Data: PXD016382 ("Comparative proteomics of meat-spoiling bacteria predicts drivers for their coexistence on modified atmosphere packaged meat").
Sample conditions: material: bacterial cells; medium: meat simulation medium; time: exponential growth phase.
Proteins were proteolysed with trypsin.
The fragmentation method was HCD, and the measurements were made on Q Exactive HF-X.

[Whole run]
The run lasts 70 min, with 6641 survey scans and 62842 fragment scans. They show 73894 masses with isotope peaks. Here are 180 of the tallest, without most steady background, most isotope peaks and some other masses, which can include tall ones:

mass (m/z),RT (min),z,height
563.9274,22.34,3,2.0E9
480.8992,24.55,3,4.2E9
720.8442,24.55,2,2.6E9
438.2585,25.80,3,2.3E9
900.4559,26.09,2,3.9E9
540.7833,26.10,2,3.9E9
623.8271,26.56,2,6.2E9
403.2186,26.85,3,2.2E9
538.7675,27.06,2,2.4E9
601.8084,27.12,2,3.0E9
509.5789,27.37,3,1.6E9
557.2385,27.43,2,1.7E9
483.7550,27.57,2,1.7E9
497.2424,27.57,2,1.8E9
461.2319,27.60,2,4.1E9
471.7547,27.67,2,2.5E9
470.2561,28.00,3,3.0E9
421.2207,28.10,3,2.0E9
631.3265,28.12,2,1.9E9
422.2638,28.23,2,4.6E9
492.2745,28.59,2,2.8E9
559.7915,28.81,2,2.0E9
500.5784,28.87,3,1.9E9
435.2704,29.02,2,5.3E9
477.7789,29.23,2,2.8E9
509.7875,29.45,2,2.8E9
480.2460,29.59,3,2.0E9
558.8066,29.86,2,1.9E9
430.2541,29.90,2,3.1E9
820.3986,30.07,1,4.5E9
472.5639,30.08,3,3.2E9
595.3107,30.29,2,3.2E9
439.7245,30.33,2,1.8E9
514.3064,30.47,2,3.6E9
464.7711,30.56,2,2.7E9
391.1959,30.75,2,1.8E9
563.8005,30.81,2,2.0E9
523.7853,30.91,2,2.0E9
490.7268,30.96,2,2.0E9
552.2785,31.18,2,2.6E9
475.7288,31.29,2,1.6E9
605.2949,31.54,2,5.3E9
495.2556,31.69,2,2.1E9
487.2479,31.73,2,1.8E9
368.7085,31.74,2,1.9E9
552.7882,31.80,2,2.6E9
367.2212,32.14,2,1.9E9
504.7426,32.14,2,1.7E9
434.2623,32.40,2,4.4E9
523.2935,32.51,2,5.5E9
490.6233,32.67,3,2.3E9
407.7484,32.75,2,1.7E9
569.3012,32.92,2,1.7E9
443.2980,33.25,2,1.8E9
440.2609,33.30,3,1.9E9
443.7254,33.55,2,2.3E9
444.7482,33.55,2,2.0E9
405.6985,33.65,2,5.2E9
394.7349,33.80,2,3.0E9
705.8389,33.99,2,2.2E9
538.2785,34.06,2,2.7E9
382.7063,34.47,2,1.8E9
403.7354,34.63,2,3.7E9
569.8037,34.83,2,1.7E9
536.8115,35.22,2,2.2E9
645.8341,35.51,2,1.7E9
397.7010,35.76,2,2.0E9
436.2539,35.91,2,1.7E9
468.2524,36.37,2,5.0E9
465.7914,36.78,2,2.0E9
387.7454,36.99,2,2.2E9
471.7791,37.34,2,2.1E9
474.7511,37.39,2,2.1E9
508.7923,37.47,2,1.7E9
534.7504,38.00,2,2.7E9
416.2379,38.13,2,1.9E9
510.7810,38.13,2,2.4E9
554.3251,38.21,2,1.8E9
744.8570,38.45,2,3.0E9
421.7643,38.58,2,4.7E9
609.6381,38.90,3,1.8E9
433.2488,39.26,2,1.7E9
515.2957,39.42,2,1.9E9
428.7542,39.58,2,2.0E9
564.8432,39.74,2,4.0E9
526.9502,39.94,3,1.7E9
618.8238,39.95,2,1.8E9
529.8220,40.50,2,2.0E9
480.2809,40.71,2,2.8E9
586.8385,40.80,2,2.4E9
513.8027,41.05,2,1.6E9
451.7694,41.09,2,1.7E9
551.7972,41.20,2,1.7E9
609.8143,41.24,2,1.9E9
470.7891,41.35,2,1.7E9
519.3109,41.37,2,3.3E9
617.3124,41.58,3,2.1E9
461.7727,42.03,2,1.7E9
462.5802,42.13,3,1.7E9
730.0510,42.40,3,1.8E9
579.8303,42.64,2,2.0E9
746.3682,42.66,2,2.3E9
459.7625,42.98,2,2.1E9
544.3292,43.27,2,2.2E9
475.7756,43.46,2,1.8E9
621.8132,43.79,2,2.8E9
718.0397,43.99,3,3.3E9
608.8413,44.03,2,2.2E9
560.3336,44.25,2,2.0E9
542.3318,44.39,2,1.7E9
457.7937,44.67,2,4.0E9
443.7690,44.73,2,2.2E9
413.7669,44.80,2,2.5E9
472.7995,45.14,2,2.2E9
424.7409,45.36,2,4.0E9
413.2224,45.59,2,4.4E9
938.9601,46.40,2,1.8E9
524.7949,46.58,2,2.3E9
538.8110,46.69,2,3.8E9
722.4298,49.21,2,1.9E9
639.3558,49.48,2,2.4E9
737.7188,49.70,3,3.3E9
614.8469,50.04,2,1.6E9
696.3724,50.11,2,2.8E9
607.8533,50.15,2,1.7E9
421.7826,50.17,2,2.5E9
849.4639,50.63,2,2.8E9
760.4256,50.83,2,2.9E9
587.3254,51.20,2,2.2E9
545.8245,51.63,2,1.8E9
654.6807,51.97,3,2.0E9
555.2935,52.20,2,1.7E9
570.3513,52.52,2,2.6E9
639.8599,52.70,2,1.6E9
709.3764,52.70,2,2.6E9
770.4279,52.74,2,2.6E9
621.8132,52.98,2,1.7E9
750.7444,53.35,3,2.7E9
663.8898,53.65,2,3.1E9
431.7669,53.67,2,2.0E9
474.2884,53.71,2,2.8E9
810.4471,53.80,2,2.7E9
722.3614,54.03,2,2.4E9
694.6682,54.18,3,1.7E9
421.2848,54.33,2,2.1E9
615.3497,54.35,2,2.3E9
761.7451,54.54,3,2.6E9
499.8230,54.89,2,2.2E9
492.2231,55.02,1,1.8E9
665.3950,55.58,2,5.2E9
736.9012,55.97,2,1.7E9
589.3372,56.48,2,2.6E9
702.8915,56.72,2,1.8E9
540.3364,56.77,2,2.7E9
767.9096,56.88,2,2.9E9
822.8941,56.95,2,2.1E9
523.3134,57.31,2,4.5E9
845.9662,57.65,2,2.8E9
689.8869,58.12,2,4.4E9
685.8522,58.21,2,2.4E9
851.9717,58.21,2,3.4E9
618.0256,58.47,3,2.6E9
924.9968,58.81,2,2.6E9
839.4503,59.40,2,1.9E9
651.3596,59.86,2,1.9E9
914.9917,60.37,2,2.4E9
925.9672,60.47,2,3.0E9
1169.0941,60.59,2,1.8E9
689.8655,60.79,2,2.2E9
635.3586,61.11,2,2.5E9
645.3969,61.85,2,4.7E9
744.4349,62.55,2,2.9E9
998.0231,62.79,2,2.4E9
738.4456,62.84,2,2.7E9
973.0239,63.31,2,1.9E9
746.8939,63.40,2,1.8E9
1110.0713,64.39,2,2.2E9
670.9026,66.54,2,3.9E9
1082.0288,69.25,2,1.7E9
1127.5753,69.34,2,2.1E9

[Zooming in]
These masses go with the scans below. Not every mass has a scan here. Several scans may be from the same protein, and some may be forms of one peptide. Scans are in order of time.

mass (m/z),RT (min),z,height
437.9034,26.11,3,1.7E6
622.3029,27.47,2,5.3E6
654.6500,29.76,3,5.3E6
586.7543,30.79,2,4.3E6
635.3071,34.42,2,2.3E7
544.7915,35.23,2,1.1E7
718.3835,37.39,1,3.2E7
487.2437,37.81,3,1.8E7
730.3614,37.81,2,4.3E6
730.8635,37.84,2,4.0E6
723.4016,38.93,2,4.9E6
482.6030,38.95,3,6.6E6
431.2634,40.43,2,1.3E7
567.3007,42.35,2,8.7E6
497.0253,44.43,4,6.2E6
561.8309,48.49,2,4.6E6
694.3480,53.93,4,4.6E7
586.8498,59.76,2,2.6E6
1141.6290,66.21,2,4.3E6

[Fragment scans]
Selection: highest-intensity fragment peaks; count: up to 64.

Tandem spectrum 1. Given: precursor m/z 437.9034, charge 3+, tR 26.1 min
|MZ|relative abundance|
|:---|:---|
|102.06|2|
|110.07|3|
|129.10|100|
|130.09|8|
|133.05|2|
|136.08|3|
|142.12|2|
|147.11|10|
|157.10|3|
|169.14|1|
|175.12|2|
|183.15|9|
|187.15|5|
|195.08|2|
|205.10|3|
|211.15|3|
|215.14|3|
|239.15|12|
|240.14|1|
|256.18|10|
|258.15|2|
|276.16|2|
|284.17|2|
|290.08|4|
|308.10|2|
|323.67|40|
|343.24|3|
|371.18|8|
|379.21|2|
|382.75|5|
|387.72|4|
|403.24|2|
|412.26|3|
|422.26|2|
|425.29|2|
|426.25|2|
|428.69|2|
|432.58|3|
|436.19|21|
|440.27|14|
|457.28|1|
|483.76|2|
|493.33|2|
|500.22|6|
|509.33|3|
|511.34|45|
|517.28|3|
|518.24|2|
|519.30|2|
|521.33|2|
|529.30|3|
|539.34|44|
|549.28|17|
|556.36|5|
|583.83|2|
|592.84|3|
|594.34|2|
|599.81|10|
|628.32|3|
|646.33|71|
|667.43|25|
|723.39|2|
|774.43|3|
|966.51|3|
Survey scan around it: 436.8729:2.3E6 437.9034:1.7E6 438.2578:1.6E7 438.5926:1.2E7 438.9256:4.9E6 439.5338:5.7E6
Peak annotations:
147.11 → y1
343.24 → y3
457.28 → y4
594.34 → y5
723.39 → y6
426.25 → y7²⁺
966.51 → y8
483.76 → y8²⁺
549.28 → y9²⁺
599.81 → y10²⁺
215.14 → b2
129.10 → y1-H2O
130.09 → y1-NH3
187.15 → a2
102.06 → immonium E
110.07 → immonium H
Proposed sequence: ITMDKEHNPVK (prob. 90%)
Apparently also in the isolation window: VRPSVKPIC(cam)EK, charge 3, m/z 438.26; its peaks: b2 256.18, y2 276.16, y3 436.19, b4 440.27, b5 539.34, y5 646.33, b6 667.43, y6 774.43

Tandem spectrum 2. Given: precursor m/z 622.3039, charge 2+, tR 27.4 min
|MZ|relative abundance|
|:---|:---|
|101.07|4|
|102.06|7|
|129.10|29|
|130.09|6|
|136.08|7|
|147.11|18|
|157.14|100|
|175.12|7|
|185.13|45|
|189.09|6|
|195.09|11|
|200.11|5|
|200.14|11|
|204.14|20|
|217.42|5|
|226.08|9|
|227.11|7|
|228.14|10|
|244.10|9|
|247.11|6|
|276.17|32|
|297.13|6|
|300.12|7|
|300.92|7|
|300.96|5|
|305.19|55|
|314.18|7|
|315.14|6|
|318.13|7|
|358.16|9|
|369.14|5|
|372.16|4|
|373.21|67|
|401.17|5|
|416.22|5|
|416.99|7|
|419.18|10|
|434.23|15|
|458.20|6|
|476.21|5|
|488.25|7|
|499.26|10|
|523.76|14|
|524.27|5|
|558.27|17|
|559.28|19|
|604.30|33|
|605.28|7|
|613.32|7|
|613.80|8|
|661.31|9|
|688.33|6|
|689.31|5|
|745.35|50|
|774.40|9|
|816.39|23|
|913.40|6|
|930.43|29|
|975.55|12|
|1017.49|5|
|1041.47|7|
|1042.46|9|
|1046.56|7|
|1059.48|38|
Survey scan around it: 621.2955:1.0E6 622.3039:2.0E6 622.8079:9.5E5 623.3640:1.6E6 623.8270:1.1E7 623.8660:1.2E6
Peak annotations:
147.11 → y1
373.21 → y3
488.25 → y4
559.28 → y5
688.33 → y6
745.35 → y7
816.39 → y8
930.43 → y9
1059.48 → y10
185.13 → b2
314.18 → b3
499.26 → b5
129.10 → y1-H2O
130.09 → y1-NH3
913.40 → y9-NH3
1041.47 → y10-H2O
1042.46 → y10-NH3
157.14 → a2
226.08 → internal-EN-H2O
227.11 → internal-PE
244.10 → internal-EN
297.13 → internal-ENA-H2O
315.14 → internal-ENA
372.16 → internal-ENAG
102.06 → immonium E
Proposed sequence: AIENAGEADPEK (prob. 99%)

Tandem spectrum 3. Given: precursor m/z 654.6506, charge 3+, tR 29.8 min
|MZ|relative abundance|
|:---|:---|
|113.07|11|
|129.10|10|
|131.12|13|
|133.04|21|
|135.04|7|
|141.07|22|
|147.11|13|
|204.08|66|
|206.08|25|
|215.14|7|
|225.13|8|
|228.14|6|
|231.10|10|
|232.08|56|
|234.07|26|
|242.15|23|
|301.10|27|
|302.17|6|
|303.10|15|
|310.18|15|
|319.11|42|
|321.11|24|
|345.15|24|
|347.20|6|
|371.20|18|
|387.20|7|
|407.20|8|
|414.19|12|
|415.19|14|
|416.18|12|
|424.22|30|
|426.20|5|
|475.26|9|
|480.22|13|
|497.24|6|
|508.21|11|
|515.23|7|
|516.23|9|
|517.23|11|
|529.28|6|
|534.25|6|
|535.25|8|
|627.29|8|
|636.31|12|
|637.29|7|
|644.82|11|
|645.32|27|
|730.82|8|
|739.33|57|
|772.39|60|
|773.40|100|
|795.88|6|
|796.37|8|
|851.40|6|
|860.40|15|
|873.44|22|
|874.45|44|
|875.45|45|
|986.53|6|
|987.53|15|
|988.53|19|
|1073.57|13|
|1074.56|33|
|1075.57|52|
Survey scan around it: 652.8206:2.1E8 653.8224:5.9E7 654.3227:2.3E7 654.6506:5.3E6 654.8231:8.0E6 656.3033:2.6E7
Peak annotations:
147.11 → y1
739.33 → y12²⁺
795.88 → y13²⁺
860.40 → y14²⁺
242.15 → b2
371.20 → b3
129.10 → y1-H2O
730.82 → y12-NH3²⁺
225.13 → b2-NH3
133.04 → immonium C(cam)
796.37 → y13²⁺ iso1
Proposed sequence: LQEIPSC(cam)ETNREDNQK via the M+1 peak (prob. 75%); or something else (prob. 25%)

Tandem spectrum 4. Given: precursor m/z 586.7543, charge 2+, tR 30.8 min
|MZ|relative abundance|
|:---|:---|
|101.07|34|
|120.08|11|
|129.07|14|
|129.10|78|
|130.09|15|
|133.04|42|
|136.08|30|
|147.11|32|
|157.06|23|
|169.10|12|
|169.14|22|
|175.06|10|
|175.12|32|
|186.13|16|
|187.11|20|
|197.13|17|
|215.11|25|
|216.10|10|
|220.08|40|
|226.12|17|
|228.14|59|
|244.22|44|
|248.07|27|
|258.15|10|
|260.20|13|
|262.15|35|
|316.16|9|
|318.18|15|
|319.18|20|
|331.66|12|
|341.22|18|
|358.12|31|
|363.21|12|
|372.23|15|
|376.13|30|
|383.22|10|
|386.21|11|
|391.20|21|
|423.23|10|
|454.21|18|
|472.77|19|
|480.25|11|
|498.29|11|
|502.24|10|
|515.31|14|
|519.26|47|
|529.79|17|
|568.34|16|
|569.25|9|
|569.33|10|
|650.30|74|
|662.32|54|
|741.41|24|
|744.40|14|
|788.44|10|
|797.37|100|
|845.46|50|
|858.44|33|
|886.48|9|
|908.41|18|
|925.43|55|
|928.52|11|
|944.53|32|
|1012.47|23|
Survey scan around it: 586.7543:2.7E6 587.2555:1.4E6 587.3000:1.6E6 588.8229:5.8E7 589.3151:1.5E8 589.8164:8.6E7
Peak annotations:
175.12 → y1
262.15 → y2
391.20 → y3
519.26 → y4
650.30 → y5
797.37 → y6
925.43 → y7
1012.47 → y8
248.07 → b2
376.13 → b3
502.24 → y4-NH3
908.41 → y7-NH3
454.21 → y7-H2O²⁺
358.12 → b3-H2O
133.04 → a1
220.08 → a2
101.07 → immonium Q
120.08 → immonium F
Proposed sequence: C(cam)SQFMQESR (prob. 99%)

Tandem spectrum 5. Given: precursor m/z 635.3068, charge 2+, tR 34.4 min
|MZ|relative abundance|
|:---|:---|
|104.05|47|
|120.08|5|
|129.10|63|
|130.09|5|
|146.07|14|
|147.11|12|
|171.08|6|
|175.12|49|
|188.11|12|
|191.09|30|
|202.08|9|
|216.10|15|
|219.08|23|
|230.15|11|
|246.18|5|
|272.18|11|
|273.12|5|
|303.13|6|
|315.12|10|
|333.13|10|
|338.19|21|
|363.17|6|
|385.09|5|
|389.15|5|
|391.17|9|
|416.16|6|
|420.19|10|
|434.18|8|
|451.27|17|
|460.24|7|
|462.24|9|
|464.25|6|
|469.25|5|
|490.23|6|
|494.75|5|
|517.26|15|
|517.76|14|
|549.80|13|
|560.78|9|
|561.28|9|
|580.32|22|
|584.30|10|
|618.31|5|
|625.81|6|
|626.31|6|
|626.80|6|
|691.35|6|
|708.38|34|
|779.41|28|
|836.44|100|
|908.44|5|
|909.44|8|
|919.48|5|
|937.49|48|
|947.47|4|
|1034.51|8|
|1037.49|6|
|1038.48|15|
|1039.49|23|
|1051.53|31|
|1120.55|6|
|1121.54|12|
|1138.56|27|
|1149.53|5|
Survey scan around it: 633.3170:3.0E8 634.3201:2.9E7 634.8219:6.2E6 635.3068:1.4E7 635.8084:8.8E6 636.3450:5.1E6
Peak annotations:
175.12 → y1
338.19 → y2
451.27 → y3
580.32 → y4
708.38 → y5
779.41 → y6
836.44 → y7
937.49 → y8
469.25 → y8²⁺
1051.53 → y9
1138.56 → y10
219.08 → b2
333.13 → b3
434.18 → b4
691.35 → y5-NH3
919.48 → y8-H2O
460.24 → y8-H2O²⁺
1034.51 → y9-NH3
517.26 → y9-H2O²⁺
517.76 → y9-NH3²⁺
1120.55 → y10-H2O
1121.54 → y10-NH3
560.78 → y10-H2O²⁺
561.28 → y10-NH3²⁺
315.12 → b3-H2O
416.16 → b4-H2O
191.09 → a2
626.31 → precursor-H2O²⁺
626.80 → precursor-NH3²⁺
188.11 → internal-NT-CO
202.08 → internal-SN
216.10 → internal-NT
273.12 → internal-NTG
303.13 → internal-SNT
104.05 → immonium M
Proposed sequence: MSNTGAQELYR (prob. 99%)

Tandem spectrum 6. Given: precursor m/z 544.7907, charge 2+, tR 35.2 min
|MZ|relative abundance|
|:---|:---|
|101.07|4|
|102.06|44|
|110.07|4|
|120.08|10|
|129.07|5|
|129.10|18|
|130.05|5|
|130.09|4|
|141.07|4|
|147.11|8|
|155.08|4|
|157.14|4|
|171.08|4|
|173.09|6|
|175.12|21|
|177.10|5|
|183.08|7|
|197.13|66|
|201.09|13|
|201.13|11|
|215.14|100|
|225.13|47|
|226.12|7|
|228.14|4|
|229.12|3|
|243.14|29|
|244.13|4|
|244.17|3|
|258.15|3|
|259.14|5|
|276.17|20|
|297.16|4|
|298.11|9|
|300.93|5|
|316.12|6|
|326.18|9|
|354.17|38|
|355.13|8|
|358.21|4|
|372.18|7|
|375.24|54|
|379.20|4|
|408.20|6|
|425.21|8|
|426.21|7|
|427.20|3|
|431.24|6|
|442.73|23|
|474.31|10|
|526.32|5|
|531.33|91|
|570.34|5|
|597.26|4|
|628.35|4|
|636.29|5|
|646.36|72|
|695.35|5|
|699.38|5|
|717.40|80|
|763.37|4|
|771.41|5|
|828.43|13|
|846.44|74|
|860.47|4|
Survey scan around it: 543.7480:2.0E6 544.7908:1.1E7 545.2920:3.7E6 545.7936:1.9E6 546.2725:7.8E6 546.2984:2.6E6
Peak annotations:
175.12 → y1
276.17 → y2
375.24 → y3
474.31 → y4
531.33 → y5
646.36 → y6
717.40 → y7
846.44 → y8
243.14 → b2
372.18 → b3
259.14 → y2-NH3
358.21 → y3-NH3
628.35 → y6-H2O
699.38 → y7-H2O
828.43 → y8-H2O
225.13 → b2-H2O
354.17 → b3-H2O
425.21 → b4-H2O
597.26 → b6-H2O
102.06 → a1
215.14 → a2
173.09 → internal-EA-CO
183.08 → internal-EA-H2O
201.09 → internal-EA
201.13 → internal-VT
298.11 → internal-EAD-H2O
316.12 → internal-EAD
Proposed sequence: ELEADGVVTR (prob. 99%)

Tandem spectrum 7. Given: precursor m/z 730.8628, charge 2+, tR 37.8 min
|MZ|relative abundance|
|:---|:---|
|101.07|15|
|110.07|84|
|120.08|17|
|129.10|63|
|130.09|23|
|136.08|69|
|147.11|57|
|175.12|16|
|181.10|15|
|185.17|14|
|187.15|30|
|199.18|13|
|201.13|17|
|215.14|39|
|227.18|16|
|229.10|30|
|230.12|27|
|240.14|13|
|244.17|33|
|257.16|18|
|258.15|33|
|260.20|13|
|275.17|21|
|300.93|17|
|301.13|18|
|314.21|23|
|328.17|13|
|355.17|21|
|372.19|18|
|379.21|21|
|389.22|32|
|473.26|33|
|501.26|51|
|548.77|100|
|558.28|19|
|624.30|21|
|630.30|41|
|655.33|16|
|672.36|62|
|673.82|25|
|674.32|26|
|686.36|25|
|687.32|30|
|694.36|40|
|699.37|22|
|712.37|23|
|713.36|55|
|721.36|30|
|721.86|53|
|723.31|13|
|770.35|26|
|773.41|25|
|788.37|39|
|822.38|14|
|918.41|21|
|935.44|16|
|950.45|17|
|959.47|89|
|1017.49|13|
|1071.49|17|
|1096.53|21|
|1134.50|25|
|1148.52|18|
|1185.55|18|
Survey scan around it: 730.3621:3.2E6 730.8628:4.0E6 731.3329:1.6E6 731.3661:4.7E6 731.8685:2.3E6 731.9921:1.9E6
Peak annotations:
147.11 → y1
275.17 → y2
389.22 → y3
672.36 → y5
773.41 → y6
959.47 → y8
1096.53 → y9
548.77 → y9²⁺
630.30 → y10²⁺
673.82 → y11²⁺
201.13 → b2
501.26 → b4
558.28 → b5
687.32 → b6
788.37 → b7
1071.49 → b9
1185.55 → b10
129.10 → y1-H2O
130.09 → y1-NH3
257.16 → y2-H2O
258.15 → y2-NH3
372.19 → y3-NH3
655.33 → y5-NH3
770.35 → b7-H2O
473.26 → a4
721.36 → precursor-H2O²⁺
721.86 → precursor-NH3²⁺
101.07 → immonium Q
110.07 → immonium H
136.08 → immonium Y
674.32 → y11²⁺ iso1
Proposed sequence: LSYHGETPWNQK via the M+1 peak (prob. 99%)

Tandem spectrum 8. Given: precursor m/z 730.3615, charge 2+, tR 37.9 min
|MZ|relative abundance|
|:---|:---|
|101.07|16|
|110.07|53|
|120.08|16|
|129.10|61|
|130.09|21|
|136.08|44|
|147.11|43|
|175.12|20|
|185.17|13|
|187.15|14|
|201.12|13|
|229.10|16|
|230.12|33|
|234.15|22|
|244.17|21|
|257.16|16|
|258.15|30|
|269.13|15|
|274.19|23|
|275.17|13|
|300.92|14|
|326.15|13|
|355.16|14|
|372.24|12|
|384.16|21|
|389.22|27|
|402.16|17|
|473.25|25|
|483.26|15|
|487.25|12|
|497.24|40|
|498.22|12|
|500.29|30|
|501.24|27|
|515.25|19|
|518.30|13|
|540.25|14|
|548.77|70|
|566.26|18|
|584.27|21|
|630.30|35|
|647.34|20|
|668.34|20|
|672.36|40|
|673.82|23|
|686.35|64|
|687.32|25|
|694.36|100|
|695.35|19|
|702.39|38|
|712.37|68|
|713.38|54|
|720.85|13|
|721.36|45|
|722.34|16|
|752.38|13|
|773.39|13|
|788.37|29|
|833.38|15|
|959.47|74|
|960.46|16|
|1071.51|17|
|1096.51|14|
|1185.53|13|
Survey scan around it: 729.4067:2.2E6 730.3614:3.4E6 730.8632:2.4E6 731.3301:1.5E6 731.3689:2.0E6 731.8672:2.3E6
Peak annotations:
147.11 → y1
275.17 → y2
389.22 → y3
672.36 → y5
773.39 → y6
959.47 → y8
1096.51 → y9
548.77 → y9²⁺
630.30 → y10²⁺
673.82 → y11²⁺
201.12 → b2
501.24 → b4
687.32 → b6
788.37 → b7
1071.51 → b9
1185.53 → b10
129.10 → y1-H2O
130.09 → y1-NH3
257.16 → y2-H2O
258.15 → y2-NH3
540.25 → b5-H2O
584.27 → b10-H2O²⁺
721.36 → precursor-H2O²⁺
101.07 → immonium Q
110.07 → immonium H
136.08 → immonium Y
Proposed sequence: LSYHGETPWNQK (prob. 99%)

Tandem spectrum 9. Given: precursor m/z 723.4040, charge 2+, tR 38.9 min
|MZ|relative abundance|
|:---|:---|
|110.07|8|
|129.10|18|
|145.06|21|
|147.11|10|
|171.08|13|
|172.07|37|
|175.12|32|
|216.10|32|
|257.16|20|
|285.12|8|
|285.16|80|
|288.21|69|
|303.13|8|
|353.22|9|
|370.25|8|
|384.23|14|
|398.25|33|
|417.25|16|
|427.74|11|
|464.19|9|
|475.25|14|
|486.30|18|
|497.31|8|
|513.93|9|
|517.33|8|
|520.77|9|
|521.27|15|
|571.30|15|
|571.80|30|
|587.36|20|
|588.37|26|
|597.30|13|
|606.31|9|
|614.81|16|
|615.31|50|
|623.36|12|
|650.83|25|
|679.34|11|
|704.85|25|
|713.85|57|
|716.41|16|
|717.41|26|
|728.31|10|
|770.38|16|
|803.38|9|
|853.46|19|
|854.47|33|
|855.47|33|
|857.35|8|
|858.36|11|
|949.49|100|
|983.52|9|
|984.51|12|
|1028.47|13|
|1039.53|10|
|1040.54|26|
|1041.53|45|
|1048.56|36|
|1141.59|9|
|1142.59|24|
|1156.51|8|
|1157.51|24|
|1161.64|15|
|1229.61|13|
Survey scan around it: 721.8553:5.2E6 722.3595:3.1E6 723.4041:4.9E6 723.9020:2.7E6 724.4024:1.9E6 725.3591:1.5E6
Peak annotations:
147.11 → y1
486.30 → y4
623.36 → y5
949.49 → y8
475.25 → y8²⁺
1048.56 → y9
1161.64 → y10
172.07 → b2
285.16 → b3
398.25 → b4
497.31 → b5
129.10 → y1-H2O
1040.54 → b10-NH3
520.77 → b10-NH3²⁺
257.16 → a3
370.25 → a4
464.19 → internal-PNDH
110.07 → immonium H
Proposed sequence: GNIIVPNDHPEIK (prob. 99%)

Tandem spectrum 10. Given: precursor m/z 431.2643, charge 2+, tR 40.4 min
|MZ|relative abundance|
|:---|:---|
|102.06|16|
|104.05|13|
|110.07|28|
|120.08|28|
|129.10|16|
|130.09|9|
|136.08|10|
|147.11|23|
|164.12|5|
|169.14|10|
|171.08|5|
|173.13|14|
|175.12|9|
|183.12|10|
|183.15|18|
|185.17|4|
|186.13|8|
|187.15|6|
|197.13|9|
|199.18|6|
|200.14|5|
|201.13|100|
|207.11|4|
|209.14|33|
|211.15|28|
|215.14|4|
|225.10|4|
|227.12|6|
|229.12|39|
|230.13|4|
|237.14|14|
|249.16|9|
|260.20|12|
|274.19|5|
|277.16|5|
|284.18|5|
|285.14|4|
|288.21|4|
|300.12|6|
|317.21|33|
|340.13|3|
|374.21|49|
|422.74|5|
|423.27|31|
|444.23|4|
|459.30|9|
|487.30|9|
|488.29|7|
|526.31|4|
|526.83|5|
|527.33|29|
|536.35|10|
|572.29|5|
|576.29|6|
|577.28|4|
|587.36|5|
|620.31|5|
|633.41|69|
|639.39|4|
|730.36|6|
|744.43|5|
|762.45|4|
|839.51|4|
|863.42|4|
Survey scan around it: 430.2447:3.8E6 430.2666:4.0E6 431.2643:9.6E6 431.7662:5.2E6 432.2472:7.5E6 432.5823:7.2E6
Peak annotations:
147.11 → y1
423.27 → y3
536.35 → y4
633.41 → y5
317.21 → y5²⁺
762.45 → y6
229.12 → b2
129.10 → y1-H2O
130.09 → y1-NH3
744.43 → y6-H2O
201.13 → a2
487.30 → internal-PLIY
102.06 → immonium E
136.08 → immonium Y
Proposed sequence: VEPLIYK (prob. 85%); or something else (prob. 15%)

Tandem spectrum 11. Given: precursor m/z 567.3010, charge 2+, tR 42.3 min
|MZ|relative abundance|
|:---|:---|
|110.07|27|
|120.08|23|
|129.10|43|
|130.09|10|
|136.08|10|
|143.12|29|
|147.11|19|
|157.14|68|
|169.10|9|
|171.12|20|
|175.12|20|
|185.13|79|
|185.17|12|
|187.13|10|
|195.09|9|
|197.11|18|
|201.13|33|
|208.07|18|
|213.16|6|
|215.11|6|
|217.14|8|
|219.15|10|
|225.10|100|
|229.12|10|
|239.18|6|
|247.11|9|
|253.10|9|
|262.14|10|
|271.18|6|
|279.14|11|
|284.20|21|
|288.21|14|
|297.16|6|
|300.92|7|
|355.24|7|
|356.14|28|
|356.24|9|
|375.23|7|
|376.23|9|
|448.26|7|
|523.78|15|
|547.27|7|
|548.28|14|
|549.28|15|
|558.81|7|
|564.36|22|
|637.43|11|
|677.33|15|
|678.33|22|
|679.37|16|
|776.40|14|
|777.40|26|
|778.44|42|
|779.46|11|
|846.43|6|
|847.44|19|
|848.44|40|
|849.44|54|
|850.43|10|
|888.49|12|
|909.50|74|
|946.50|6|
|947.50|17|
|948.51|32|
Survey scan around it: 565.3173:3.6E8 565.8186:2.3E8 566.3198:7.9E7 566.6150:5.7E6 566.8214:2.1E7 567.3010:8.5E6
Peak annotations:
175.12 → y1
288.21 → y2
564.36 → y4
909.50 → y7
523.78 → y8²⁺
225.10 → b2
356.14 → b3
197.11 → a2
110.07 → immonium H
136.08 → immonium Y
Proposed sequence: SHMVDIYLR (prob. 99%)

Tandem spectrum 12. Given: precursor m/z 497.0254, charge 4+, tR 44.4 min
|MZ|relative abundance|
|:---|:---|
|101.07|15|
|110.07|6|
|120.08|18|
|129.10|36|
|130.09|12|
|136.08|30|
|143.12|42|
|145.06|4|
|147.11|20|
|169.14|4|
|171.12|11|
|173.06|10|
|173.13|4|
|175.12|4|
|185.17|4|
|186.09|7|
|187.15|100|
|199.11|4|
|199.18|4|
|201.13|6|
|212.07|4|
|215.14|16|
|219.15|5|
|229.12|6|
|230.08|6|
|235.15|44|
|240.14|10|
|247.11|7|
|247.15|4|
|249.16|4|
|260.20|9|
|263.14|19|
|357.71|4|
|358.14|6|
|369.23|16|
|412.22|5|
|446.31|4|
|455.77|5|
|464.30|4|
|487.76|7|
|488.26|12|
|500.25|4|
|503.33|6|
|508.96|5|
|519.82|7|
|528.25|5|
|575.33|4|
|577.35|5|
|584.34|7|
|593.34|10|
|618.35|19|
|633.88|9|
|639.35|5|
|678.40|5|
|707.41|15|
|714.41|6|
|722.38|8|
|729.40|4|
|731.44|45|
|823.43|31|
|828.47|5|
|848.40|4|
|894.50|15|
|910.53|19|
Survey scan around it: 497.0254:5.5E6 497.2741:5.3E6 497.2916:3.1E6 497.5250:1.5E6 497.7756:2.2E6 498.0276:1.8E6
Peak annotations:
147.11 → y1
260.20 → y2
446.31 → y4
577.35 → y5
714.41 → y6
357.71 → y6²⁺
910.53 → y8
455.77 → y8²⁺
519.82 → y9²⁺
584.34 → y10²⁺
633.88 → y11²⁺
707.41 → y12²⁺
215.14 → b2
129.10 → y1-H2O
130.09 → y1-NH3
575.33 → y10-H2O²⁺
187.15 → a2
230.08 → internal-DGG
358.14 → internal-DGGQ
101.07 → immonium Q
110.07 → immonium H
120.08 → immonium F
Proposed sequence: TLDGGQFVEKPVHMSVLK (prob. 99%)

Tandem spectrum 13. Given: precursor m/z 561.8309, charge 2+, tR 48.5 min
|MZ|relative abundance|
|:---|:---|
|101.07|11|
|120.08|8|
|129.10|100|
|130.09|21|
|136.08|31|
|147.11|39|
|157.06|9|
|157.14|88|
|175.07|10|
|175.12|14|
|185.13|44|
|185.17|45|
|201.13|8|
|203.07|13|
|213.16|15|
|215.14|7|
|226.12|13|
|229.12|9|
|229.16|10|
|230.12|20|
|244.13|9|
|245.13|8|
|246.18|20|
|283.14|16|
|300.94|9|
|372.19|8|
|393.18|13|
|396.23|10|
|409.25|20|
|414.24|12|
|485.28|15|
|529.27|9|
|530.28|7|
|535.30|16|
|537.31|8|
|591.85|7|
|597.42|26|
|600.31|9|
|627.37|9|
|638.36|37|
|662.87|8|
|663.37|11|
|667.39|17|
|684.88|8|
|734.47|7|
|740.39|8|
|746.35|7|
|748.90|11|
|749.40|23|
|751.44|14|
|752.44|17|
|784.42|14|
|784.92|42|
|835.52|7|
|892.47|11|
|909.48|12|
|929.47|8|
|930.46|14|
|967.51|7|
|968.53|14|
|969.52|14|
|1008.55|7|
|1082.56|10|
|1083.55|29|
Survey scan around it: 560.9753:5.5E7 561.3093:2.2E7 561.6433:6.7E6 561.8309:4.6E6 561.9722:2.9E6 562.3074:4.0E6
Peak annotations:
147.11 → y1
667.39 → y5
213.16 → b2
129.10 → y1-H2O
130.09 → y1-NH3
892.47 → y7-NH3
185.17 → a2
101.07 → immonium Q
120.08 → immonium F
136.08 → immonium Y
Proposed sequence: IVQNPFLYK via the M+1 peak (prob. 75%); or something else (prob. 25%)

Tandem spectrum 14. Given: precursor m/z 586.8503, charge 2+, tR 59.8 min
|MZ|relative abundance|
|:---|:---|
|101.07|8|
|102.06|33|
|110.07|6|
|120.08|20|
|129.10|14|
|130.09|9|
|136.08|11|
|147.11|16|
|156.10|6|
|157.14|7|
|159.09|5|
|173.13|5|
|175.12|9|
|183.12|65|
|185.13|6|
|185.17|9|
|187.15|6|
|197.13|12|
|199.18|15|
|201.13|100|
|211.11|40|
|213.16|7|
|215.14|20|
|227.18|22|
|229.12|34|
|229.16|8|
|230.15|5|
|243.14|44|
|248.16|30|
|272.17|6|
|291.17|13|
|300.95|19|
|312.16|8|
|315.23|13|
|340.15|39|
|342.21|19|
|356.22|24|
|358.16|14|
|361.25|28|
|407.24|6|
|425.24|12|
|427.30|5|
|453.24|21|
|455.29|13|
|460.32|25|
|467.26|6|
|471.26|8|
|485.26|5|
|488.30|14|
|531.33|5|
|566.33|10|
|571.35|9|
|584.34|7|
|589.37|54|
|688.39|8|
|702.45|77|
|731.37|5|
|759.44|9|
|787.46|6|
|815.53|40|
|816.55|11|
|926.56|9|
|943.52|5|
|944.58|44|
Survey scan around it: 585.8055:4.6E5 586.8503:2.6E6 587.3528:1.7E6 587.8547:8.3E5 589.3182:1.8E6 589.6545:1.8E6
Peak annotations:
147.11 → y1
248.16 → y2
361.25 → y3
460.32 → y4
589.37 → y5
702.45 → y6
815.53 → y7
944.58 → y8
229.12 → b2
358.16 → b3
584.34 → b5
129.10 → y1-H2O
130.09 → y1-NH3
230.15 → y2-H2O
571.35 → y5-H2O
926.56 → y8-H2O
211.11 → b2-H2O
340.15 → b3-H2O
453.24 → b4-H2O
102.06 → a1
201.13 → a2
185.17 → internal-VL-CO
187.15 → internal-LT-CO
197.13 → internal-LT-H2O
199.18 → internal-LL-CO
213.16 → internal-VL
215.14 → internal-LT
227.18 → internal-LL
243.14 → internal-EL
342.21 → internal-VEL
356.22 → internal-ELL
455.29 → internal-VELL
485.26 → internal-ELLE
Proposed sequence: EVELLEVLTK (prob. 99%)

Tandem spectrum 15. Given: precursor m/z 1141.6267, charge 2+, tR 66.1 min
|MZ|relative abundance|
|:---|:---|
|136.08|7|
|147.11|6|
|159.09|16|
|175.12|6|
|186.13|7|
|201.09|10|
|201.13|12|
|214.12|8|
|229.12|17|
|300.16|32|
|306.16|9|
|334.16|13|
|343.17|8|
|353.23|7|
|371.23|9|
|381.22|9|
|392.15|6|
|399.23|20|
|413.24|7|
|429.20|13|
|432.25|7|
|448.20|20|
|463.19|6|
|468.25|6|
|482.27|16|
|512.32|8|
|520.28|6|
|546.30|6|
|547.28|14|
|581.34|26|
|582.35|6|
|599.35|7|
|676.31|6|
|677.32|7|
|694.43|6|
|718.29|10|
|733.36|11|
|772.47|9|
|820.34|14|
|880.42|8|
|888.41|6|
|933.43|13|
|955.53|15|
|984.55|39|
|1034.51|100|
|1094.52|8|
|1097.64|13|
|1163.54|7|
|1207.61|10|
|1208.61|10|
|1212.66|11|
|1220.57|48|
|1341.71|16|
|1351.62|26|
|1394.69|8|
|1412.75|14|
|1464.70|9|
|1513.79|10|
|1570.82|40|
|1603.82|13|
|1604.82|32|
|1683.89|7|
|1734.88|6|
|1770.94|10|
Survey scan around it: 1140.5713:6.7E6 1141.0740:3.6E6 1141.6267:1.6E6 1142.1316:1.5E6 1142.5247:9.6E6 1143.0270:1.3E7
Peak annotations:
175.12 → y1
546.30 → y4
772.47 → y6
984.55 → y8
1097.64 → y9
1212.66 → y10
1341.71 → y11
1412.75 → y12
1513.79 → y13
1570.82 → y14
1683.89 → y15
1770.94 → y16
229.12 → b2
300.16 → b3
399.23 → b4
512.32 → b5
599.35 → b6
381.22 → b4-H2O
581.34 → b6-H2O
694.43 → b7-H2O
201.13 → a2
371.23 → a4
429.20 → internal-AEDI
Proposed sequence: EVAVLSIGTAEDIPDLLEIER (prob. 99%)

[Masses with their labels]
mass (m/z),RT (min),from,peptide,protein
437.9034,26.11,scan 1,ITMDKEHNPVK,ABC transporter substrate-binding protein (A0AAW9K1H5)
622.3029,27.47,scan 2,AIENAGEADPEK,ABC transporter substrate-binding protein (A0AAW9K1H5)
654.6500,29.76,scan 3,LQEIPSC(cam)ETNREDNQK via the M+1 peak (uncertain),"Cobalamin adenosyltransferase (A0AAW9JVZ9), if the peptide is right"
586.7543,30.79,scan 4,C(cam)SQFMQESR,Cobalamin adenosyltransferase (A0AAW9JVZ9)
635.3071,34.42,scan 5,MSNTGAQELYR,rimI
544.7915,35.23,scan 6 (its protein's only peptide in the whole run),ELEADGVVTR,Winged helix-turn-helix transcriptional regulator (A0AAW9K5L3) (rests on one peptide)
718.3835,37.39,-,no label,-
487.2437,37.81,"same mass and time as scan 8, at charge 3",LSYHGETPWNQK,rimI
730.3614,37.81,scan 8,LSYHGETPWNQK,rimI
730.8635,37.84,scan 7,LSYHGETPWNQK via the M+1 peak,rimI
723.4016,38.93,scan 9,GNIIVPNDHPEIK,Cobalamin adenosyltransferase (A0AAW9JVZ9)
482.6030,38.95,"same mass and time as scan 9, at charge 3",GNIIVPNDHPEIK,Cobalamin adenosyltransferase (A0AAW9JVZ9)
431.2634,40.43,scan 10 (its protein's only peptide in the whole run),VEPLIYK,DUF951 domain-containing protein (A0AB35FXY0) (rests on one peptide)
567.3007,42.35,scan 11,SHMVDIYLR,GNAT family N-acetyltransferase (A0AAW9JXJ1)
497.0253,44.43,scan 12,TLDGGQFVEKPVHMSVLK,Cobalamin adenosyltransferase (A0AAW9JVZ9)
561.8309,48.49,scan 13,IVQNPFLYK via the M+1 peak (uncertain),"Cobalamin adenosyltransferase (A0AAW9JVZ9), if the peptide is right"
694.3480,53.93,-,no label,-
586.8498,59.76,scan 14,EVELLEVLTK,Cobalamin adenosyltransferase (A0AAW9JVZ9)
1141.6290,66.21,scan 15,EVAVLSIGTAEDIPDLLEIER,rimI

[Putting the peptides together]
- Scans 1 and 2: 2 peptides of ABC transporter substrate-binding protein (RAK27_01035, A0AAW9K1H5). These scans cover residues 322-333 and 351-361 of its 381 residues.
- Scans 4, 9, 12 and 14: 4 peptides of Cobalamin adenosyltransferase (RAK27_04085, A0AAW9JVZ9). These scans cover residues 84-114, 151-159 and 215-224 of its 244 residues. Scans 3 and 13 may belong here too.
- Scans 5, 7, 8 and 15: 3 peptides of Ribosomal protein S18-alanine N-acetyltransferase (rimI, A0AAW9K952). These scans cover residues 45-77 and 155-165 of its 201 residues.